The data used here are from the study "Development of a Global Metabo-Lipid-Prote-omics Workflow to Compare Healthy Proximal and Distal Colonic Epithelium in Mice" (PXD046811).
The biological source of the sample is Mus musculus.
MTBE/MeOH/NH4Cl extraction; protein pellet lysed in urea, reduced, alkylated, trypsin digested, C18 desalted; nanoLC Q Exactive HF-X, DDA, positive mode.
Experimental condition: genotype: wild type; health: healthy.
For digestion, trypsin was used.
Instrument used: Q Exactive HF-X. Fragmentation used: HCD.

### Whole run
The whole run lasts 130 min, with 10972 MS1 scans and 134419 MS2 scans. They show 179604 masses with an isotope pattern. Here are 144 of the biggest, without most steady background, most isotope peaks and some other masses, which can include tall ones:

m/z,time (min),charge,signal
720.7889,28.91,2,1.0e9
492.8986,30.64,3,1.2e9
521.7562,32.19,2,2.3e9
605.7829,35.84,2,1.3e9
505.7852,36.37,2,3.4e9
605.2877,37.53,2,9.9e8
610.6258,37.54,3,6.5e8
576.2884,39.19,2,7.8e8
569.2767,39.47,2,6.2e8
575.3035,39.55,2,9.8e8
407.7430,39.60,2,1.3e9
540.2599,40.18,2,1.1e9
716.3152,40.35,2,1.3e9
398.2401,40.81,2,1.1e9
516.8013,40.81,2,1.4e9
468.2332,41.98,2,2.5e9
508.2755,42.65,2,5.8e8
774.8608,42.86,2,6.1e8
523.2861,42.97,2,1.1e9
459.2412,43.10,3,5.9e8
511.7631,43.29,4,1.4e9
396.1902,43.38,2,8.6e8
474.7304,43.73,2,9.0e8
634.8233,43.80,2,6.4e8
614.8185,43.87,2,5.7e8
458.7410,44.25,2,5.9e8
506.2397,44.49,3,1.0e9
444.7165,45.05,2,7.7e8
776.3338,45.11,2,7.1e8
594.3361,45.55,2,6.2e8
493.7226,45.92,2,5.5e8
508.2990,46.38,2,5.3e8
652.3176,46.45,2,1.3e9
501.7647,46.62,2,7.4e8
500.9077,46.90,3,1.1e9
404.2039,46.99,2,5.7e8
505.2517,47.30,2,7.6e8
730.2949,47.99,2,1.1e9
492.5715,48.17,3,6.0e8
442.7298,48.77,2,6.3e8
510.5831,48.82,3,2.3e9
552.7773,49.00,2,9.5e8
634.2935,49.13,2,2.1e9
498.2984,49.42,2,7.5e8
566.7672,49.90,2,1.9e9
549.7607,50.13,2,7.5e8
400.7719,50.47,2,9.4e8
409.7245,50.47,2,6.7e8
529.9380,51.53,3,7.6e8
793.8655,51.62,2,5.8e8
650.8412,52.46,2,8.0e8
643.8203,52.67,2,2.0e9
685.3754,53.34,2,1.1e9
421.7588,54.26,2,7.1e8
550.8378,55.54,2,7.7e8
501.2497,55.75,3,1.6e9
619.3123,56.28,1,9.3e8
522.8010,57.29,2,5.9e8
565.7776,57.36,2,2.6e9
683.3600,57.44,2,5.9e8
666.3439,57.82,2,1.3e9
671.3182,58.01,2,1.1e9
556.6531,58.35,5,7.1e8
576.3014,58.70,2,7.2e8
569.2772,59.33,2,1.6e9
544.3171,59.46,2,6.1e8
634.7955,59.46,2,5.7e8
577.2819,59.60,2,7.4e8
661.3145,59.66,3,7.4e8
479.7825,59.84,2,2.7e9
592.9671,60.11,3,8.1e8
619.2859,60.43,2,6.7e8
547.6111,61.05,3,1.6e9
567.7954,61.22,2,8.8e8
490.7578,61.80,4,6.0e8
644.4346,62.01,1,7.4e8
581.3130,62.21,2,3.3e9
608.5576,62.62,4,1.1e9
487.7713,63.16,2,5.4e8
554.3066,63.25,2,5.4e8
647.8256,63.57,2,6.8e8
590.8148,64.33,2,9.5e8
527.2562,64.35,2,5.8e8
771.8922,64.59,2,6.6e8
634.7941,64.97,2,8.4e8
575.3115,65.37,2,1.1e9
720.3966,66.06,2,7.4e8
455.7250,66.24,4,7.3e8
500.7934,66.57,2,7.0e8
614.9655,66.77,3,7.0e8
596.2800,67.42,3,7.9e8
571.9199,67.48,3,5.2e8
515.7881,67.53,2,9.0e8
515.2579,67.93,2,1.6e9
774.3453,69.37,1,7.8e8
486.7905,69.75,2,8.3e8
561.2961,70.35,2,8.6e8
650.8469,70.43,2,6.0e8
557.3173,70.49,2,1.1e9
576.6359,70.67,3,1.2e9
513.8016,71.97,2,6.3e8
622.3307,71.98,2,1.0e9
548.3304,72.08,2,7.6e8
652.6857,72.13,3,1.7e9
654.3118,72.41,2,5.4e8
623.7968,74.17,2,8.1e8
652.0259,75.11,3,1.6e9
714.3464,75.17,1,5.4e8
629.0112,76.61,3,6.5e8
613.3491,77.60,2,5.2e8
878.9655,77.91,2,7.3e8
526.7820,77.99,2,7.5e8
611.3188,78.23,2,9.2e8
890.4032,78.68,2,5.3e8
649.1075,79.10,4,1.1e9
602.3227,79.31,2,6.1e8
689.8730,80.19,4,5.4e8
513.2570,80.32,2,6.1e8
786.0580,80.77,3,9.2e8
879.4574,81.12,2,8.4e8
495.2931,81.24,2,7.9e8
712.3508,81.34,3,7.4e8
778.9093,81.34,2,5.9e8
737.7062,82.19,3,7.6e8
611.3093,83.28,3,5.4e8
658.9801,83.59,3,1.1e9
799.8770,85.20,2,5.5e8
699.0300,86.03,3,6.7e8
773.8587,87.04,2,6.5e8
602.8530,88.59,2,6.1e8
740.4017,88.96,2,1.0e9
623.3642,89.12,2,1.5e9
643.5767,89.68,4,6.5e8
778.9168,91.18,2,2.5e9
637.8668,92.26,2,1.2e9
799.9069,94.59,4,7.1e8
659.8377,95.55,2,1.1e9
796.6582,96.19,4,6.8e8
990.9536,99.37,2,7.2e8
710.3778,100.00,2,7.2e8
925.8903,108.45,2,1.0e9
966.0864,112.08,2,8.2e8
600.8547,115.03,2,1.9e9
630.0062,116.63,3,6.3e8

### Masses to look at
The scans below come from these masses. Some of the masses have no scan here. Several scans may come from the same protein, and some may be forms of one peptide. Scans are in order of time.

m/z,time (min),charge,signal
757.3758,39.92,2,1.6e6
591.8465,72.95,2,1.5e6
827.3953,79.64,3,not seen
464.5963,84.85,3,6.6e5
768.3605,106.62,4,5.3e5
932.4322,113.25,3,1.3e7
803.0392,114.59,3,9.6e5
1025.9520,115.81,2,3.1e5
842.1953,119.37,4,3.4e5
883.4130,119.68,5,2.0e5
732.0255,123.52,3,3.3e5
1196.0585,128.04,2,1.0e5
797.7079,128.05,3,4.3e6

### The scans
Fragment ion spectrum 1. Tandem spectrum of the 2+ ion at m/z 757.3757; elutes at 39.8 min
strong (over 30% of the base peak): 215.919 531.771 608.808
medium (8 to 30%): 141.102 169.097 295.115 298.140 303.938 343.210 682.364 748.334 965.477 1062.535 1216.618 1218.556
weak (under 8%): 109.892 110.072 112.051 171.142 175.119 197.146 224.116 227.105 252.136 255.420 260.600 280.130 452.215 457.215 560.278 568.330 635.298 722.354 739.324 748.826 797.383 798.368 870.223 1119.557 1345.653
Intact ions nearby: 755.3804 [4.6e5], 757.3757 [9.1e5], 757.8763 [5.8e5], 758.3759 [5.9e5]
Peptide: APEPGPPADGGPGAPAR (confident, 99%)
Explained peaks: 141.10 a2, 169.10 b2, 175.12 y1, 227.11 internal-PE, 252.14 internal-PGP, 280.13 b3-18, 298.14 b3, 343.21 y3, 452.22 b5, 531.77 y12^2, 560.28 y13^2, 608.81 y14^2, 682.36 y8, 965.48 y11, 1062.54 y12, 1119.56 y13, 1216.62 y14, 1345.65 y15

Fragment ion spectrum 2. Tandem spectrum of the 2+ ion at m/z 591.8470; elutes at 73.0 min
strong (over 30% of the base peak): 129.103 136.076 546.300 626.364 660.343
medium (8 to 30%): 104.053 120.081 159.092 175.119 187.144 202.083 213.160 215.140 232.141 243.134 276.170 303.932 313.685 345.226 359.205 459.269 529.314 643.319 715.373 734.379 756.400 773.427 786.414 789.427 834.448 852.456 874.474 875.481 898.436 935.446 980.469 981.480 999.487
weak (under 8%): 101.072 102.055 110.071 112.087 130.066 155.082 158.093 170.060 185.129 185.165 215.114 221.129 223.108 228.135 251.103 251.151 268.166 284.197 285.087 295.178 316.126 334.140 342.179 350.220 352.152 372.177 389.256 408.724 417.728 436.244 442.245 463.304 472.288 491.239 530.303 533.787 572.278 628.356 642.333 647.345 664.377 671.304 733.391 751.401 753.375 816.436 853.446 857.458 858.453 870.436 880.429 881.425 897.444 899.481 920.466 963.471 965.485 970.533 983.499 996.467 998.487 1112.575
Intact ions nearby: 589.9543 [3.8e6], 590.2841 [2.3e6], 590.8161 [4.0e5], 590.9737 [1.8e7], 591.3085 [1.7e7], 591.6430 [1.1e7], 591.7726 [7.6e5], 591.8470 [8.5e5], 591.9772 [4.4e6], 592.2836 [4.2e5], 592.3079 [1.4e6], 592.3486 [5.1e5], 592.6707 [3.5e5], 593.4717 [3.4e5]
Peptide: VLALASGPELGR (fairly confident, 90%)
Explained peaks: 102.06 imm E, 112.09 imm R-17, 158.09 y1-17, 175.12 y1, 185.17 a2, 213.16 b2, 215.11 y2-17, 232.14 y2, 284.20 b3, 345.23 y3, 715.37 y7, 786.41 y8, 970.53 y10
Another precursor seems to contribute: HIVLSGGSTMYPGLPSR (3+, m/z 591.31): 251.15 b2, 350.22 b3, 359.21 y3, 463.30 b4, 472.29 y4, 529.31 y5, 626.36 y6, 664.38 b7, 789.43 y7, 852.46 b9, 920.47 y8, 983.50 b10

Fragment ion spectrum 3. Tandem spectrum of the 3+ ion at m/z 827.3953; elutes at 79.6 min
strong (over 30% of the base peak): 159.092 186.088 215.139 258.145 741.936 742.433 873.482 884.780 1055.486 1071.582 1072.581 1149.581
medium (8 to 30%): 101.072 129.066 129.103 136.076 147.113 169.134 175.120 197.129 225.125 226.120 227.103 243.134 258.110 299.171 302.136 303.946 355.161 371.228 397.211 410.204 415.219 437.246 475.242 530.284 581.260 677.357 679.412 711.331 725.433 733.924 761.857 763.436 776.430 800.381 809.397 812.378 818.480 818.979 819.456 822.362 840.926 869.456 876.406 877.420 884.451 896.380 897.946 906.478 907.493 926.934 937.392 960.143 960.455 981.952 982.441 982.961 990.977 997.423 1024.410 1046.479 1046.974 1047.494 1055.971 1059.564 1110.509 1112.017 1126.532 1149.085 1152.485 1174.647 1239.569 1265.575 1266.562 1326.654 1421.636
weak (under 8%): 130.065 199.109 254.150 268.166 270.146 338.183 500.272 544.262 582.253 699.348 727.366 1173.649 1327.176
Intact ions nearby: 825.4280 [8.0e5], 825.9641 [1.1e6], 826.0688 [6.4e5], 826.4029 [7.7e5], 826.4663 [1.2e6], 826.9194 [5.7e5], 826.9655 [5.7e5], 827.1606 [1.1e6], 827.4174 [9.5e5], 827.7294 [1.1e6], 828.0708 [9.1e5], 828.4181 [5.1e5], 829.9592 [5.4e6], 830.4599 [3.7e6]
Peptide: SGILEQTGATTGVLQSDTMDHYR (confident, 99%)
Explained peaks: 101.07 imm Q, 136.08 imm Y, 175.12 y1, 258.15 b3, 338.18 y2, 371.23 b4, 475.24 y3, 500.27 b5, 711.33 y12^2, 761.86 y13^2, 812.38 y14^2, 822.36 y6, 876.41 y16^2, 926.93 y17^2, 937.39 y7, 981.95 y18-18^2, 982.44 y18-17^2, 1024.41 y8, 1046.48 y19-18^2, 1046.97 y19-17^2, 1055.49 y19^2, 1112.02 y20^2, 1152.49 y9, 1265.58 y10, 1421.64 y12

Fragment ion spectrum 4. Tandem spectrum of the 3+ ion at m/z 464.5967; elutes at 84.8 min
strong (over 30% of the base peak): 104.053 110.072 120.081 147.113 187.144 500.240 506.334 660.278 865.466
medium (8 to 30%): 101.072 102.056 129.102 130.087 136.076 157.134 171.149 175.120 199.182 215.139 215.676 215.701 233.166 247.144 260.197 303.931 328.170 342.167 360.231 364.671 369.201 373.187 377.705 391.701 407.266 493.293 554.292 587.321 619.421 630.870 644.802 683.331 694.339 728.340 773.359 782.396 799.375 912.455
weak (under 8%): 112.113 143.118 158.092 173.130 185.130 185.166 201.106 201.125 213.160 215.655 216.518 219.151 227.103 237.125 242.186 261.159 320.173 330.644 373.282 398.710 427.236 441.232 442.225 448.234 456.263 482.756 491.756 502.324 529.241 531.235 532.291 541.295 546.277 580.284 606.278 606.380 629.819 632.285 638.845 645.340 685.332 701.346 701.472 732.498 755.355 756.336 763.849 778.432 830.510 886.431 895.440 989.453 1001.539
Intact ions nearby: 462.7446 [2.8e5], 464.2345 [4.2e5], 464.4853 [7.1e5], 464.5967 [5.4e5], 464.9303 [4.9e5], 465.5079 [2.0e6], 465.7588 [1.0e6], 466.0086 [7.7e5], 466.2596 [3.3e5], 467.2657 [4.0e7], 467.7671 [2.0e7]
Peptide: MNREEILVFIK (confident, 99%)
Explained peaks: 102.06 imm E, 104.05 imm M, 120.08 imm F, 129.10 y1-18, 130.09 y1-17, 147.11 y1, 242.19 y2-18, 260.20 y2, 330.64 b5^2, 360.23 internal-LVF, 407.27 y3, 506.33 y4, 529.24 internal-NREE, 531.24 b4, 619.42 y5, 630.87 y10^2, 632.29 a5, 660.28 b5, 732.50 y6, 755.36 b6-18, 756.34 b6-17, 773.36 b6

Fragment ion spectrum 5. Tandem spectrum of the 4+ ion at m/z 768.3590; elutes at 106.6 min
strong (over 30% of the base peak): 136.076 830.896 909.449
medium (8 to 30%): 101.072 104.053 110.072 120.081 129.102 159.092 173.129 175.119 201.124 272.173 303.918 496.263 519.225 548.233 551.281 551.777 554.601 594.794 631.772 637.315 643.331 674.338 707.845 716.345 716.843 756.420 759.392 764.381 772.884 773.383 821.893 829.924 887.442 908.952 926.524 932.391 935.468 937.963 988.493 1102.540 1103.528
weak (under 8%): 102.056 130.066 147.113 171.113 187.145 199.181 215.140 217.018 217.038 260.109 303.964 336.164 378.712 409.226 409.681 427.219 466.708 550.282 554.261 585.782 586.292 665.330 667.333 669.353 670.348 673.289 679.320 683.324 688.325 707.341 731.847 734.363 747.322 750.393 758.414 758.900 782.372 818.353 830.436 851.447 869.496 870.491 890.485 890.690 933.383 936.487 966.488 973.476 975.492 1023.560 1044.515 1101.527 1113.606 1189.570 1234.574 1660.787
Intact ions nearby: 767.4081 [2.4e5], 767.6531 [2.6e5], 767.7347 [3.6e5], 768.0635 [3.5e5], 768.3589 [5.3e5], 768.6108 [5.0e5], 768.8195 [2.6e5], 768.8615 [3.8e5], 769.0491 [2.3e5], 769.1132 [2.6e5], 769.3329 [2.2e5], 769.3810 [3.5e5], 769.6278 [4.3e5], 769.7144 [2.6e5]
Peptide: M(ox)KENPMANYTTIPTEVMDHTISPFMR (fairly confident, 95%) / MKENPM(ox)ANYTTIPTEVMDHTISPFMR (doubtful, 5%)
Explained peaks for the leading candidate: 102.06 imm E, 104.05 imm M, 110.07 imm H, 120.08 imm F, 136.08 imm Y, 175.12 y1, 409.68 b7^2, 427.22 internal-PTEV, 466.71 b8^2, 519.23 b4, 548.23 b9^2, 550.28 y4, 554.26 y14^3, 637.32 y5, 667.33 y11^2, 673.29 internal-PTEVMD, 683.32 b6-64, 731.85 y12^2, 747.32 b6, 750.39 y6, 782.37 y13^2, 818.35 b7, 821.89 y14-18^2, 830.90 y14^2, 851.45 y7, 887.44 y15^2, 932.39 b8, 937.96 y16^2, 1103.53 y9, 1234.57 y10, 1660.79 y14
Another precursor seems to contribute: IRFHDFLGDSWGILFSHPR (3+, m/z 767.40): 272.17 y2, 496.26 y4, 643.33 y5, 669.35 b5, 756.42 y6, 869.50 y7, 926.52 y8

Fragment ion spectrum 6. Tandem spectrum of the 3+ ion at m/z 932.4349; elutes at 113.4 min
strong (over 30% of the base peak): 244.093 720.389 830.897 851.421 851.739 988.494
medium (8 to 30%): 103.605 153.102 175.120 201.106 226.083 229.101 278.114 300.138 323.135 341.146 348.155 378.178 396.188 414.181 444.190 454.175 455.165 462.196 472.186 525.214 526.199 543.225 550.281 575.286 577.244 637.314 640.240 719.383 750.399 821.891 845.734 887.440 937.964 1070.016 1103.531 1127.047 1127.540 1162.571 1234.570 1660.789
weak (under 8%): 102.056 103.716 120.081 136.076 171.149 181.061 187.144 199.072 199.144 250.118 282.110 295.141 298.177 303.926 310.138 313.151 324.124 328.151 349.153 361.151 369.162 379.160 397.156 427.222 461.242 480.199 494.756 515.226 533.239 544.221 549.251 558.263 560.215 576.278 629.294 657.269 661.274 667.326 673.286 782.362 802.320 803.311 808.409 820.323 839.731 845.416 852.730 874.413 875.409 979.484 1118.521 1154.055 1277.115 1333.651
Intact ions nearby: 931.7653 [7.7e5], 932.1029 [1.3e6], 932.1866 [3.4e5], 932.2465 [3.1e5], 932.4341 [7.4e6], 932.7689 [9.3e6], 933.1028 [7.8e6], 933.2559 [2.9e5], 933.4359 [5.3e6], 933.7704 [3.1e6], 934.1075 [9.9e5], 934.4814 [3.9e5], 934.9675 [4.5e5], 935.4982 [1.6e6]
Compared with scan 5, the neutral mass is about 275.12 Da lighter. Recurring here: that scan's y9, y10, y11^2, y13^2, y14, y14^2, y15^2 and y16^2. Moved by the same mass: scan 5's b4 to 244.09 (b2 here), b6 to 472.19 (b4 here), b7 to 543.23 (b5 here), b8 to 657.27 (b6 here).
Peptide: ENPMANYTTIPTEVMDHTISPFMR (confident, 99%)
Explained peaks: 102.06 a1, 120.08 imm F, 136.08 imm Y, 175.12 y1, 201.11 internal-PM-28, 226.08 b2-18, 229.10 internal-PM, 244.09 b2, 250.12 internal-NY-28, 278.11 internal-NY, 298.18 internal-ISP, 300.14 internal-PMA, 310.14 internal-PTE-18, 313.15 a3, 323.14 b3-18, 324.12 b3-17, 328.15 internal-PTE, 341.15 b3, 349.15 internal-ANY, 361.15 internal-NYT-18, 379.16 internal-NYT, 414.18 internal-NPMA, 427.22 internal-PTEV, 444.19 a4, 454.18 b4-18, 455.17 b4-17, 472.19 b4, 494.76 y8^2, 515.23 a5, 525.21 b5-18, 526.20 b5-17, 543.23 b5, 550.28 y4, 558.26 internal-PTEVM, 577.24 internal-PMANY, 637.31 y5, 640.24 b6-17, 657.27 b6, 667.33 y11^2, 673.29 internal-PTEVMD, 750.40 y6, 782.36 y13^2, 802.32 b7-18, 803.31 b7-17, 820.32 b7, 821.89 y14-18^2, 830.90 y14^2, 887.44 y15^2, 937.96 y16^2, 979.48 y17-18^2, 988.49 y8, 1070.02 y18^2, 1103.53 y9, 1118.52 y19-17^2, 1127.05 y19^2, 1127.54 y19^2 iso1, 1154.06 y20-17^2, 1162.57 y20^2, 1234.57 y10, 1333.65 y11, 1660.79 y14

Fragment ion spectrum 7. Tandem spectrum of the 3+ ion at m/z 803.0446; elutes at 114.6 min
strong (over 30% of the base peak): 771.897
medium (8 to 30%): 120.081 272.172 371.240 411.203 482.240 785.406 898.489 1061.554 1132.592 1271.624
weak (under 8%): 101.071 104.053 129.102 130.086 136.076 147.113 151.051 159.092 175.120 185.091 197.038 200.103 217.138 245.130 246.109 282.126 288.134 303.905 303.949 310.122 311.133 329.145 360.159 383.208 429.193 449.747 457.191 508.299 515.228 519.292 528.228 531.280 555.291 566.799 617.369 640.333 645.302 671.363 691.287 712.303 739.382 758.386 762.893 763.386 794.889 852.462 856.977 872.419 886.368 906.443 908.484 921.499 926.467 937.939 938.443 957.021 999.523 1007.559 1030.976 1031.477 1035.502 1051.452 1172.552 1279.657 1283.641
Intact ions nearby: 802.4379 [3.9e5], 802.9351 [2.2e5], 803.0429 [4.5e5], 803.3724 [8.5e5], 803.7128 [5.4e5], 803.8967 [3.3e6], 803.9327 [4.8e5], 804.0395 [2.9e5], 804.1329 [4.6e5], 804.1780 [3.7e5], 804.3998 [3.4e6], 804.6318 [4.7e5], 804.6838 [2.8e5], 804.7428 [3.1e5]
Peptide: SGTTWMSEIMDM(ox)IYQGGKLDK (leaning, 75%) / SGTTWMSEIM(ox)DMIYQGGKLDK (doubtful, 10%)
Explained peaks for the leading candidate: 101.07 imm Q, 104.05 imm M, 129.10 y1-18, 130.09 y1-17, 136.08 imm Y, 147.11 y1, 159.09 imm W, 246.11 b3, 329.15 b4-18, 515.23 b5-18, 872.42 y15^2, 908.48 y8, 937.94 y16^2, 938.44 y16^2 iso1, 1030.98 y17^2, 1031.48 y17^2 iso1, 1283.64 y11

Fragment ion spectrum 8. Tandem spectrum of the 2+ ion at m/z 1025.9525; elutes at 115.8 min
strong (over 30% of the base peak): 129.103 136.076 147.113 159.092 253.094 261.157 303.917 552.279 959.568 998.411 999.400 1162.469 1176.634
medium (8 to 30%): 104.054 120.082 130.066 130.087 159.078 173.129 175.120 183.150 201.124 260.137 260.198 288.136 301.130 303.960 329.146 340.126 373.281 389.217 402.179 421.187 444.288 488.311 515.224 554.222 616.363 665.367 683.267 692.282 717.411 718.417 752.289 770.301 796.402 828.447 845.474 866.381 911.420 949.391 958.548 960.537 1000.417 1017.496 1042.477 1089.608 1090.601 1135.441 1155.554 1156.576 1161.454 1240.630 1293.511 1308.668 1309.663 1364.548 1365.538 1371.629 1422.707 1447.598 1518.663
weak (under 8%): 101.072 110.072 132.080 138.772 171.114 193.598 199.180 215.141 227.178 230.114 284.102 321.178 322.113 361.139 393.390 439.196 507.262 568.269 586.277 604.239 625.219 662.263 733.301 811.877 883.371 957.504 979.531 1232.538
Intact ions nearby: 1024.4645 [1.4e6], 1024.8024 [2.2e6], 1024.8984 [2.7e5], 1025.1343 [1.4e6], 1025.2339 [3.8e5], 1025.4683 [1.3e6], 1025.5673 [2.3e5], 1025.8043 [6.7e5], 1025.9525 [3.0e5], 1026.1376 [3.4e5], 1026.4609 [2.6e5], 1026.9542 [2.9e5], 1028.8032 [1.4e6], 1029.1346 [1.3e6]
Peptide: SGTTWM(ox)SEIMDMIYQGGK (confident, 99%)
Explained peaks: 101.07 imm Q, 104.05 imm M, 129.10 y1-18, 130.09 y1-17, 136.08 imm Y, 147.11 y1, 159.09 imm W, 261.16 y3, 329.15 b4-18, 389.22 y4, 515.22 b5-18, 552.28 y5, 662.26 b6-18, 665.37 y6, 796.40 y7, 911.42 y8, 1042.48 y9, 1155.55 y10, 1371.63 y12, 1518.66 y13
Another precursor seems to contribute: DHSVDESLDYMATWNMSMLQTQDIIK (3+, m/z 1024.46): 253.09 b2, 260.20 y2, 340.13 b3, 373.28 y3, 439.20 b4, 488.31 y4, 554.22 b5, 616.36 y5, 683.27 b6, 770.30 b7, 845.47 y7, 998.41 b9, 1176.63 y10

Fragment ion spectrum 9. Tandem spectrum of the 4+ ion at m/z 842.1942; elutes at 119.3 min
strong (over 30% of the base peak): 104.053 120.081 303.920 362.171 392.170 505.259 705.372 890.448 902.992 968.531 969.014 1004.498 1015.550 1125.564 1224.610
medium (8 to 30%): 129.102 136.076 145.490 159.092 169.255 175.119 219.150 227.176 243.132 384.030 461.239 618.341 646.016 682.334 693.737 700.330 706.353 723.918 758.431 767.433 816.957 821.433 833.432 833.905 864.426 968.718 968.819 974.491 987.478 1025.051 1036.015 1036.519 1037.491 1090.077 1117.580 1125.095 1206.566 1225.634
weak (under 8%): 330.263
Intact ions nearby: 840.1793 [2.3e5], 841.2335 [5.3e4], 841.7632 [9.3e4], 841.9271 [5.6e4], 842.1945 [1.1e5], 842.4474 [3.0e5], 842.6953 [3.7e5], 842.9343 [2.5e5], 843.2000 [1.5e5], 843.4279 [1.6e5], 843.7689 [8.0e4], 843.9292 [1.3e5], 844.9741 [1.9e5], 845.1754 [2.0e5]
Peptide: IKEGSVIDHIQLISVGDMIEAINGQSLLGC(cam)R (confident, 98%)
Explained peaks: 104.05 imm M, 175.12 y1, 227.18 internal-LI, 243.13 internal-IE, 392.17 y3, 505.26 y4, 618.34 y5, 646.02 b18^3, 705.37 y6, 723.92 b13^2, 758.43 b14-18^2, 767.43 b14^2, 816.96 b15^2, 833.43 y7, 890.45 y8, 902.99 b17^2, 968.53 b18^2, 987.48 y9-17, 1004.50 y9, 1025.05 b19^2, 1117.58 y10, 1125.10 b21^2

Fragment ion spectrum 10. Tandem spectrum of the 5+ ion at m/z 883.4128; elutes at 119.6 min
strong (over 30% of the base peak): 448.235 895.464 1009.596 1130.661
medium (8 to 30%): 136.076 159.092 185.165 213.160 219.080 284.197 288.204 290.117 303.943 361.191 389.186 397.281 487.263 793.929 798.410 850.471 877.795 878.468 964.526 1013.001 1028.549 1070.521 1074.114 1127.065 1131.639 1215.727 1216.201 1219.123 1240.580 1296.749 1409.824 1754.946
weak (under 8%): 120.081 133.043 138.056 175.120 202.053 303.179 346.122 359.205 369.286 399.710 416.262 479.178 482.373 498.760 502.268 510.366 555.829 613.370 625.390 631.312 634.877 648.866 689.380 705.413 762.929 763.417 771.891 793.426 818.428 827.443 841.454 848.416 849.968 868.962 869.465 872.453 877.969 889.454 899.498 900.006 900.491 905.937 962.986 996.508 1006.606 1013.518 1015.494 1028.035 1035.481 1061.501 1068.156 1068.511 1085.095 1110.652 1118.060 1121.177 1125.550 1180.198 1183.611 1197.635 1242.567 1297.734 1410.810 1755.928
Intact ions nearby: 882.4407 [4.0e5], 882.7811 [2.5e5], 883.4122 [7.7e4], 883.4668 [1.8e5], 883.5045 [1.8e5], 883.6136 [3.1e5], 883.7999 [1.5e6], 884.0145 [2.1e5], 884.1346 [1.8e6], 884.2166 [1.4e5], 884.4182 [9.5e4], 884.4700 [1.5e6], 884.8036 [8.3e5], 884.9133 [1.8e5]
Peptide: SSMTDSFSNLVHRPTIDQFTEEEIHAEVC(cam)YAEC(cam)LLQR (tentative, 60%)
Explained peaks: 120.08 imm F, 133.04 imm C(cam), 136.08 imm Y, 175.12 y1, 303.18 y2, 416.26 y3, 689.38 y5, 818.43 y6, 889.45 y7, 1035.48 y8-17, 1121.18 b29^3
Another precursor seems to contribute: LVALLDTLDRWIDETPPVDQPSR (3+, m/z 883.80): 213.16 b2, 284.20 b3, 359.21 y3, 397.28 b4, 487.26 y4, 510.37 b5, 798.41 y7, 895.46 y8, 1110.65 b10, 1240.58 y11, 1409.82 b12, 1754.95 b15

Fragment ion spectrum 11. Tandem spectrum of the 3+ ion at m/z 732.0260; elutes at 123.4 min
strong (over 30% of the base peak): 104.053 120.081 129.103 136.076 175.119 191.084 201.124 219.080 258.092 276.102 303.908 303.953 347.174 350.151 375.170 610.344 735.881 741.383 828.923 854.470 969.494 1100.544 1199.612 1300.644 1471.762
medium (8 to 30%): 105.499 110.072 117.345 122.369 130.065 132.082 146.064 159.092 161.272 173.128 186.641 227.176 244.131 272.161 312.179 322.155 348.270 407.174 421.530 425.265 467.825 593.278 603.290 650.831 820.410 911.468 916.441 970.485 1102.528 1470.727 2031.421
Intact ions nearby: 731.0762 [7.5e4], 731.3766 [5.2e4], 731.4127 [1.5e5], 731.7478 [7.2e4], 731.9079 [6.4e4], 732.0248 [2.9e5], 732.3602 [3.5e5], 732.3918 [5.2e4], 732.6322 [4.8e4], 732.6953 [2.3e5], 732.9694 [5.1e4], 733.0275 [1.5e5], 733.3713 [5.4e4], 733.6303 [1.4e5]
Peptide: MSGVYWGLTVMDLMGQLHR (confident, 99%)
Explained peaks: 104.05 imm M, 110.07 imm H, 136.08 imm Y, 159.09 imm W, 173.13 internal-TV-28, 175.12 y1, 191.08 a2, 201.12 internal-TV, 219.08 b2, 244.13 internal-SGV, 258.09 b3-18, 272.16 internal-GLT, 276.10 b3, 312.18 y2, 322.16 internal-YW-28, 347.17 a4, 350.15 internal-YW, 375.17 b4, 407.17 internal-YWG, 425.27 y3, 610.34 y5, 650.83 y11^2, 735.88 y13^2, 741.38 y6, 820.41 y14-17^2, 828.92 y14^2, 854.47 y7, 969.49 y8, 1100.54 y9, 1199.61 y10, 1300.64 y11

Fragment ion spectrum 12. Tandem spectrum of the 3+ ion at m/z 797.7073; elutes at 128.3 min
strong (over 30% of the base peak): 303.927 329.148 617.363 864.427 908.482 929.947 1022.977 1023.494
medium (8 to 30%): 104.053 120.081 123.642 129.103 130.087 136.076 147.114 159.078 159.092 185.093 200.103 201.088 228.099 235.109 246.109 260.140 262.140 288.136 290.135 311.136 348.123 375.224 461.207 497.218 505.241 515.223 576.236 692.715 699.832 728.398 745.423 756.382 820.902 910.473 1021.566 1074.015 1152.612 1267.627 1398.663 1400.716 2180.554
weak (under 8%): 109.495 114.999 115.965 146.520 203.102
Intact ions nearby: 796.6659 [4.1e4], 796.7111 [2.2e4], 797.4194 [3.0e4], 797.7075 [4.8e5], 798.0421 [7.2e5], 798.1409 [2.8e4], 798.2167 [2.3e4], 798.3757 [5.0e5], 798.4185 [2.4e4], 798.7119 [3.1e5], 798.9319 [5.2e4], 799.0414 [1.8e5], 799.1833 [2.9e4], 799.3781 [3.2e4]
Peptide: SGTTWMSEIMDMIYQGGKLDK (confident, 99%)
Explained peaks: 104.05 imm M, 129.10 y1-18, 130.09 y1-17, 136.08 imm Y, 147.11 y1, 159.08 internal-GT, 159.09 imm W, 185.09 internal-TT-18, 203.10 internal-TT, 228.10 b3-18, 246.11 b3, 260.14 internal-TW-28, 262.14 y2, 288.14 internal-TW, 329.15 b4-18, 348.12 internal-MSE, 375.22 y3, 461.21 internal-MSEI, 515.22 b5-18, 617.36 y6, 699.83 y12^2, 728.40 y7-17, 745.42 y7, 756.38 y13^2, 820.90 y14^2, 864.43 y15^2, 908.48 y8, 929.95 y16^2, 1021.57 y9, 1022.98 y17^2, 1152.61 y10, 1267.63 y11, 1398.66 y12

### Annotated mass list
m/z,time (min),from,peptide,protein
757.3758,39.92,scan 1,APEPGPPADGGPGAPAR,Snx18
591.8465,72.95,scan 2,VLALASGPELGR,Atp2c2
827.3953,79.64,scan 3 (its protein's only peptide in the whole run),SGILEQTGATTGVLQSDTMDHYR,Fibp (rests on one peptide)
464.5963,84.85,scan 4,MNREEILVFIK,Rabggtb
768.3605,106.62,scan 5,M(ox)KENPMANYTTIPTEVMDHTISPFMR (site uncertain),a variant or close relative of Sult1a1
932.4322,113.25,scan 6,ENPMANYTTIPTEVMDHTISPFMR,a variant or close relative of Sult1a1
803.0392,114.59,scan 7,SGTTWMSEIMDM(ox)IYQGGKLDK (site uncertain),a variant or close relative of Sult1a1
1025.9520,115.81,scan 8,SGTTWM(ox)SEIMDMIYQGGK,a variant or close relative of Sult1a1
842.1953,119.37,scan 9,IKEGSVIDHIQLISVGDMIEAINGQSLLGC(cam)R,Gipc1
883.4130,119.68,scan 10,SSMTDSFSNLVHRPTIDQFTEEEIHAEVC(cam)YAEC(cam)LLQR (uncertain),"Ttc39a, if the peptide is right"
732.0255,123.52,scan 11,MSGVYWGLTVMDLMGQLHR,Rabggtb
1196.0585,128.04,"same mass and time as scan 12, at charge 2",SGTTWMSEIMDMIYQGGKLDK,a variant or close relative of Sult1a1
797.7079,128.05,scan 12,SGTTWMSEIMDMIYQGGKLDK,a variant or close relative of Sult1a1

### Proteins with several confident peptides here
- Scans 4 and 11: 2 peptides of Geranylgeranyl transferase type-2 subunit beta (Rabggtb, P53612). These scans cover residues 55-84 of its 339 residues.
- Scans 5, 6, 7, 8 and 12: 4 peptides of Sulfotransferase 1A1 (Sult1a1, P52840) or of its close relatives.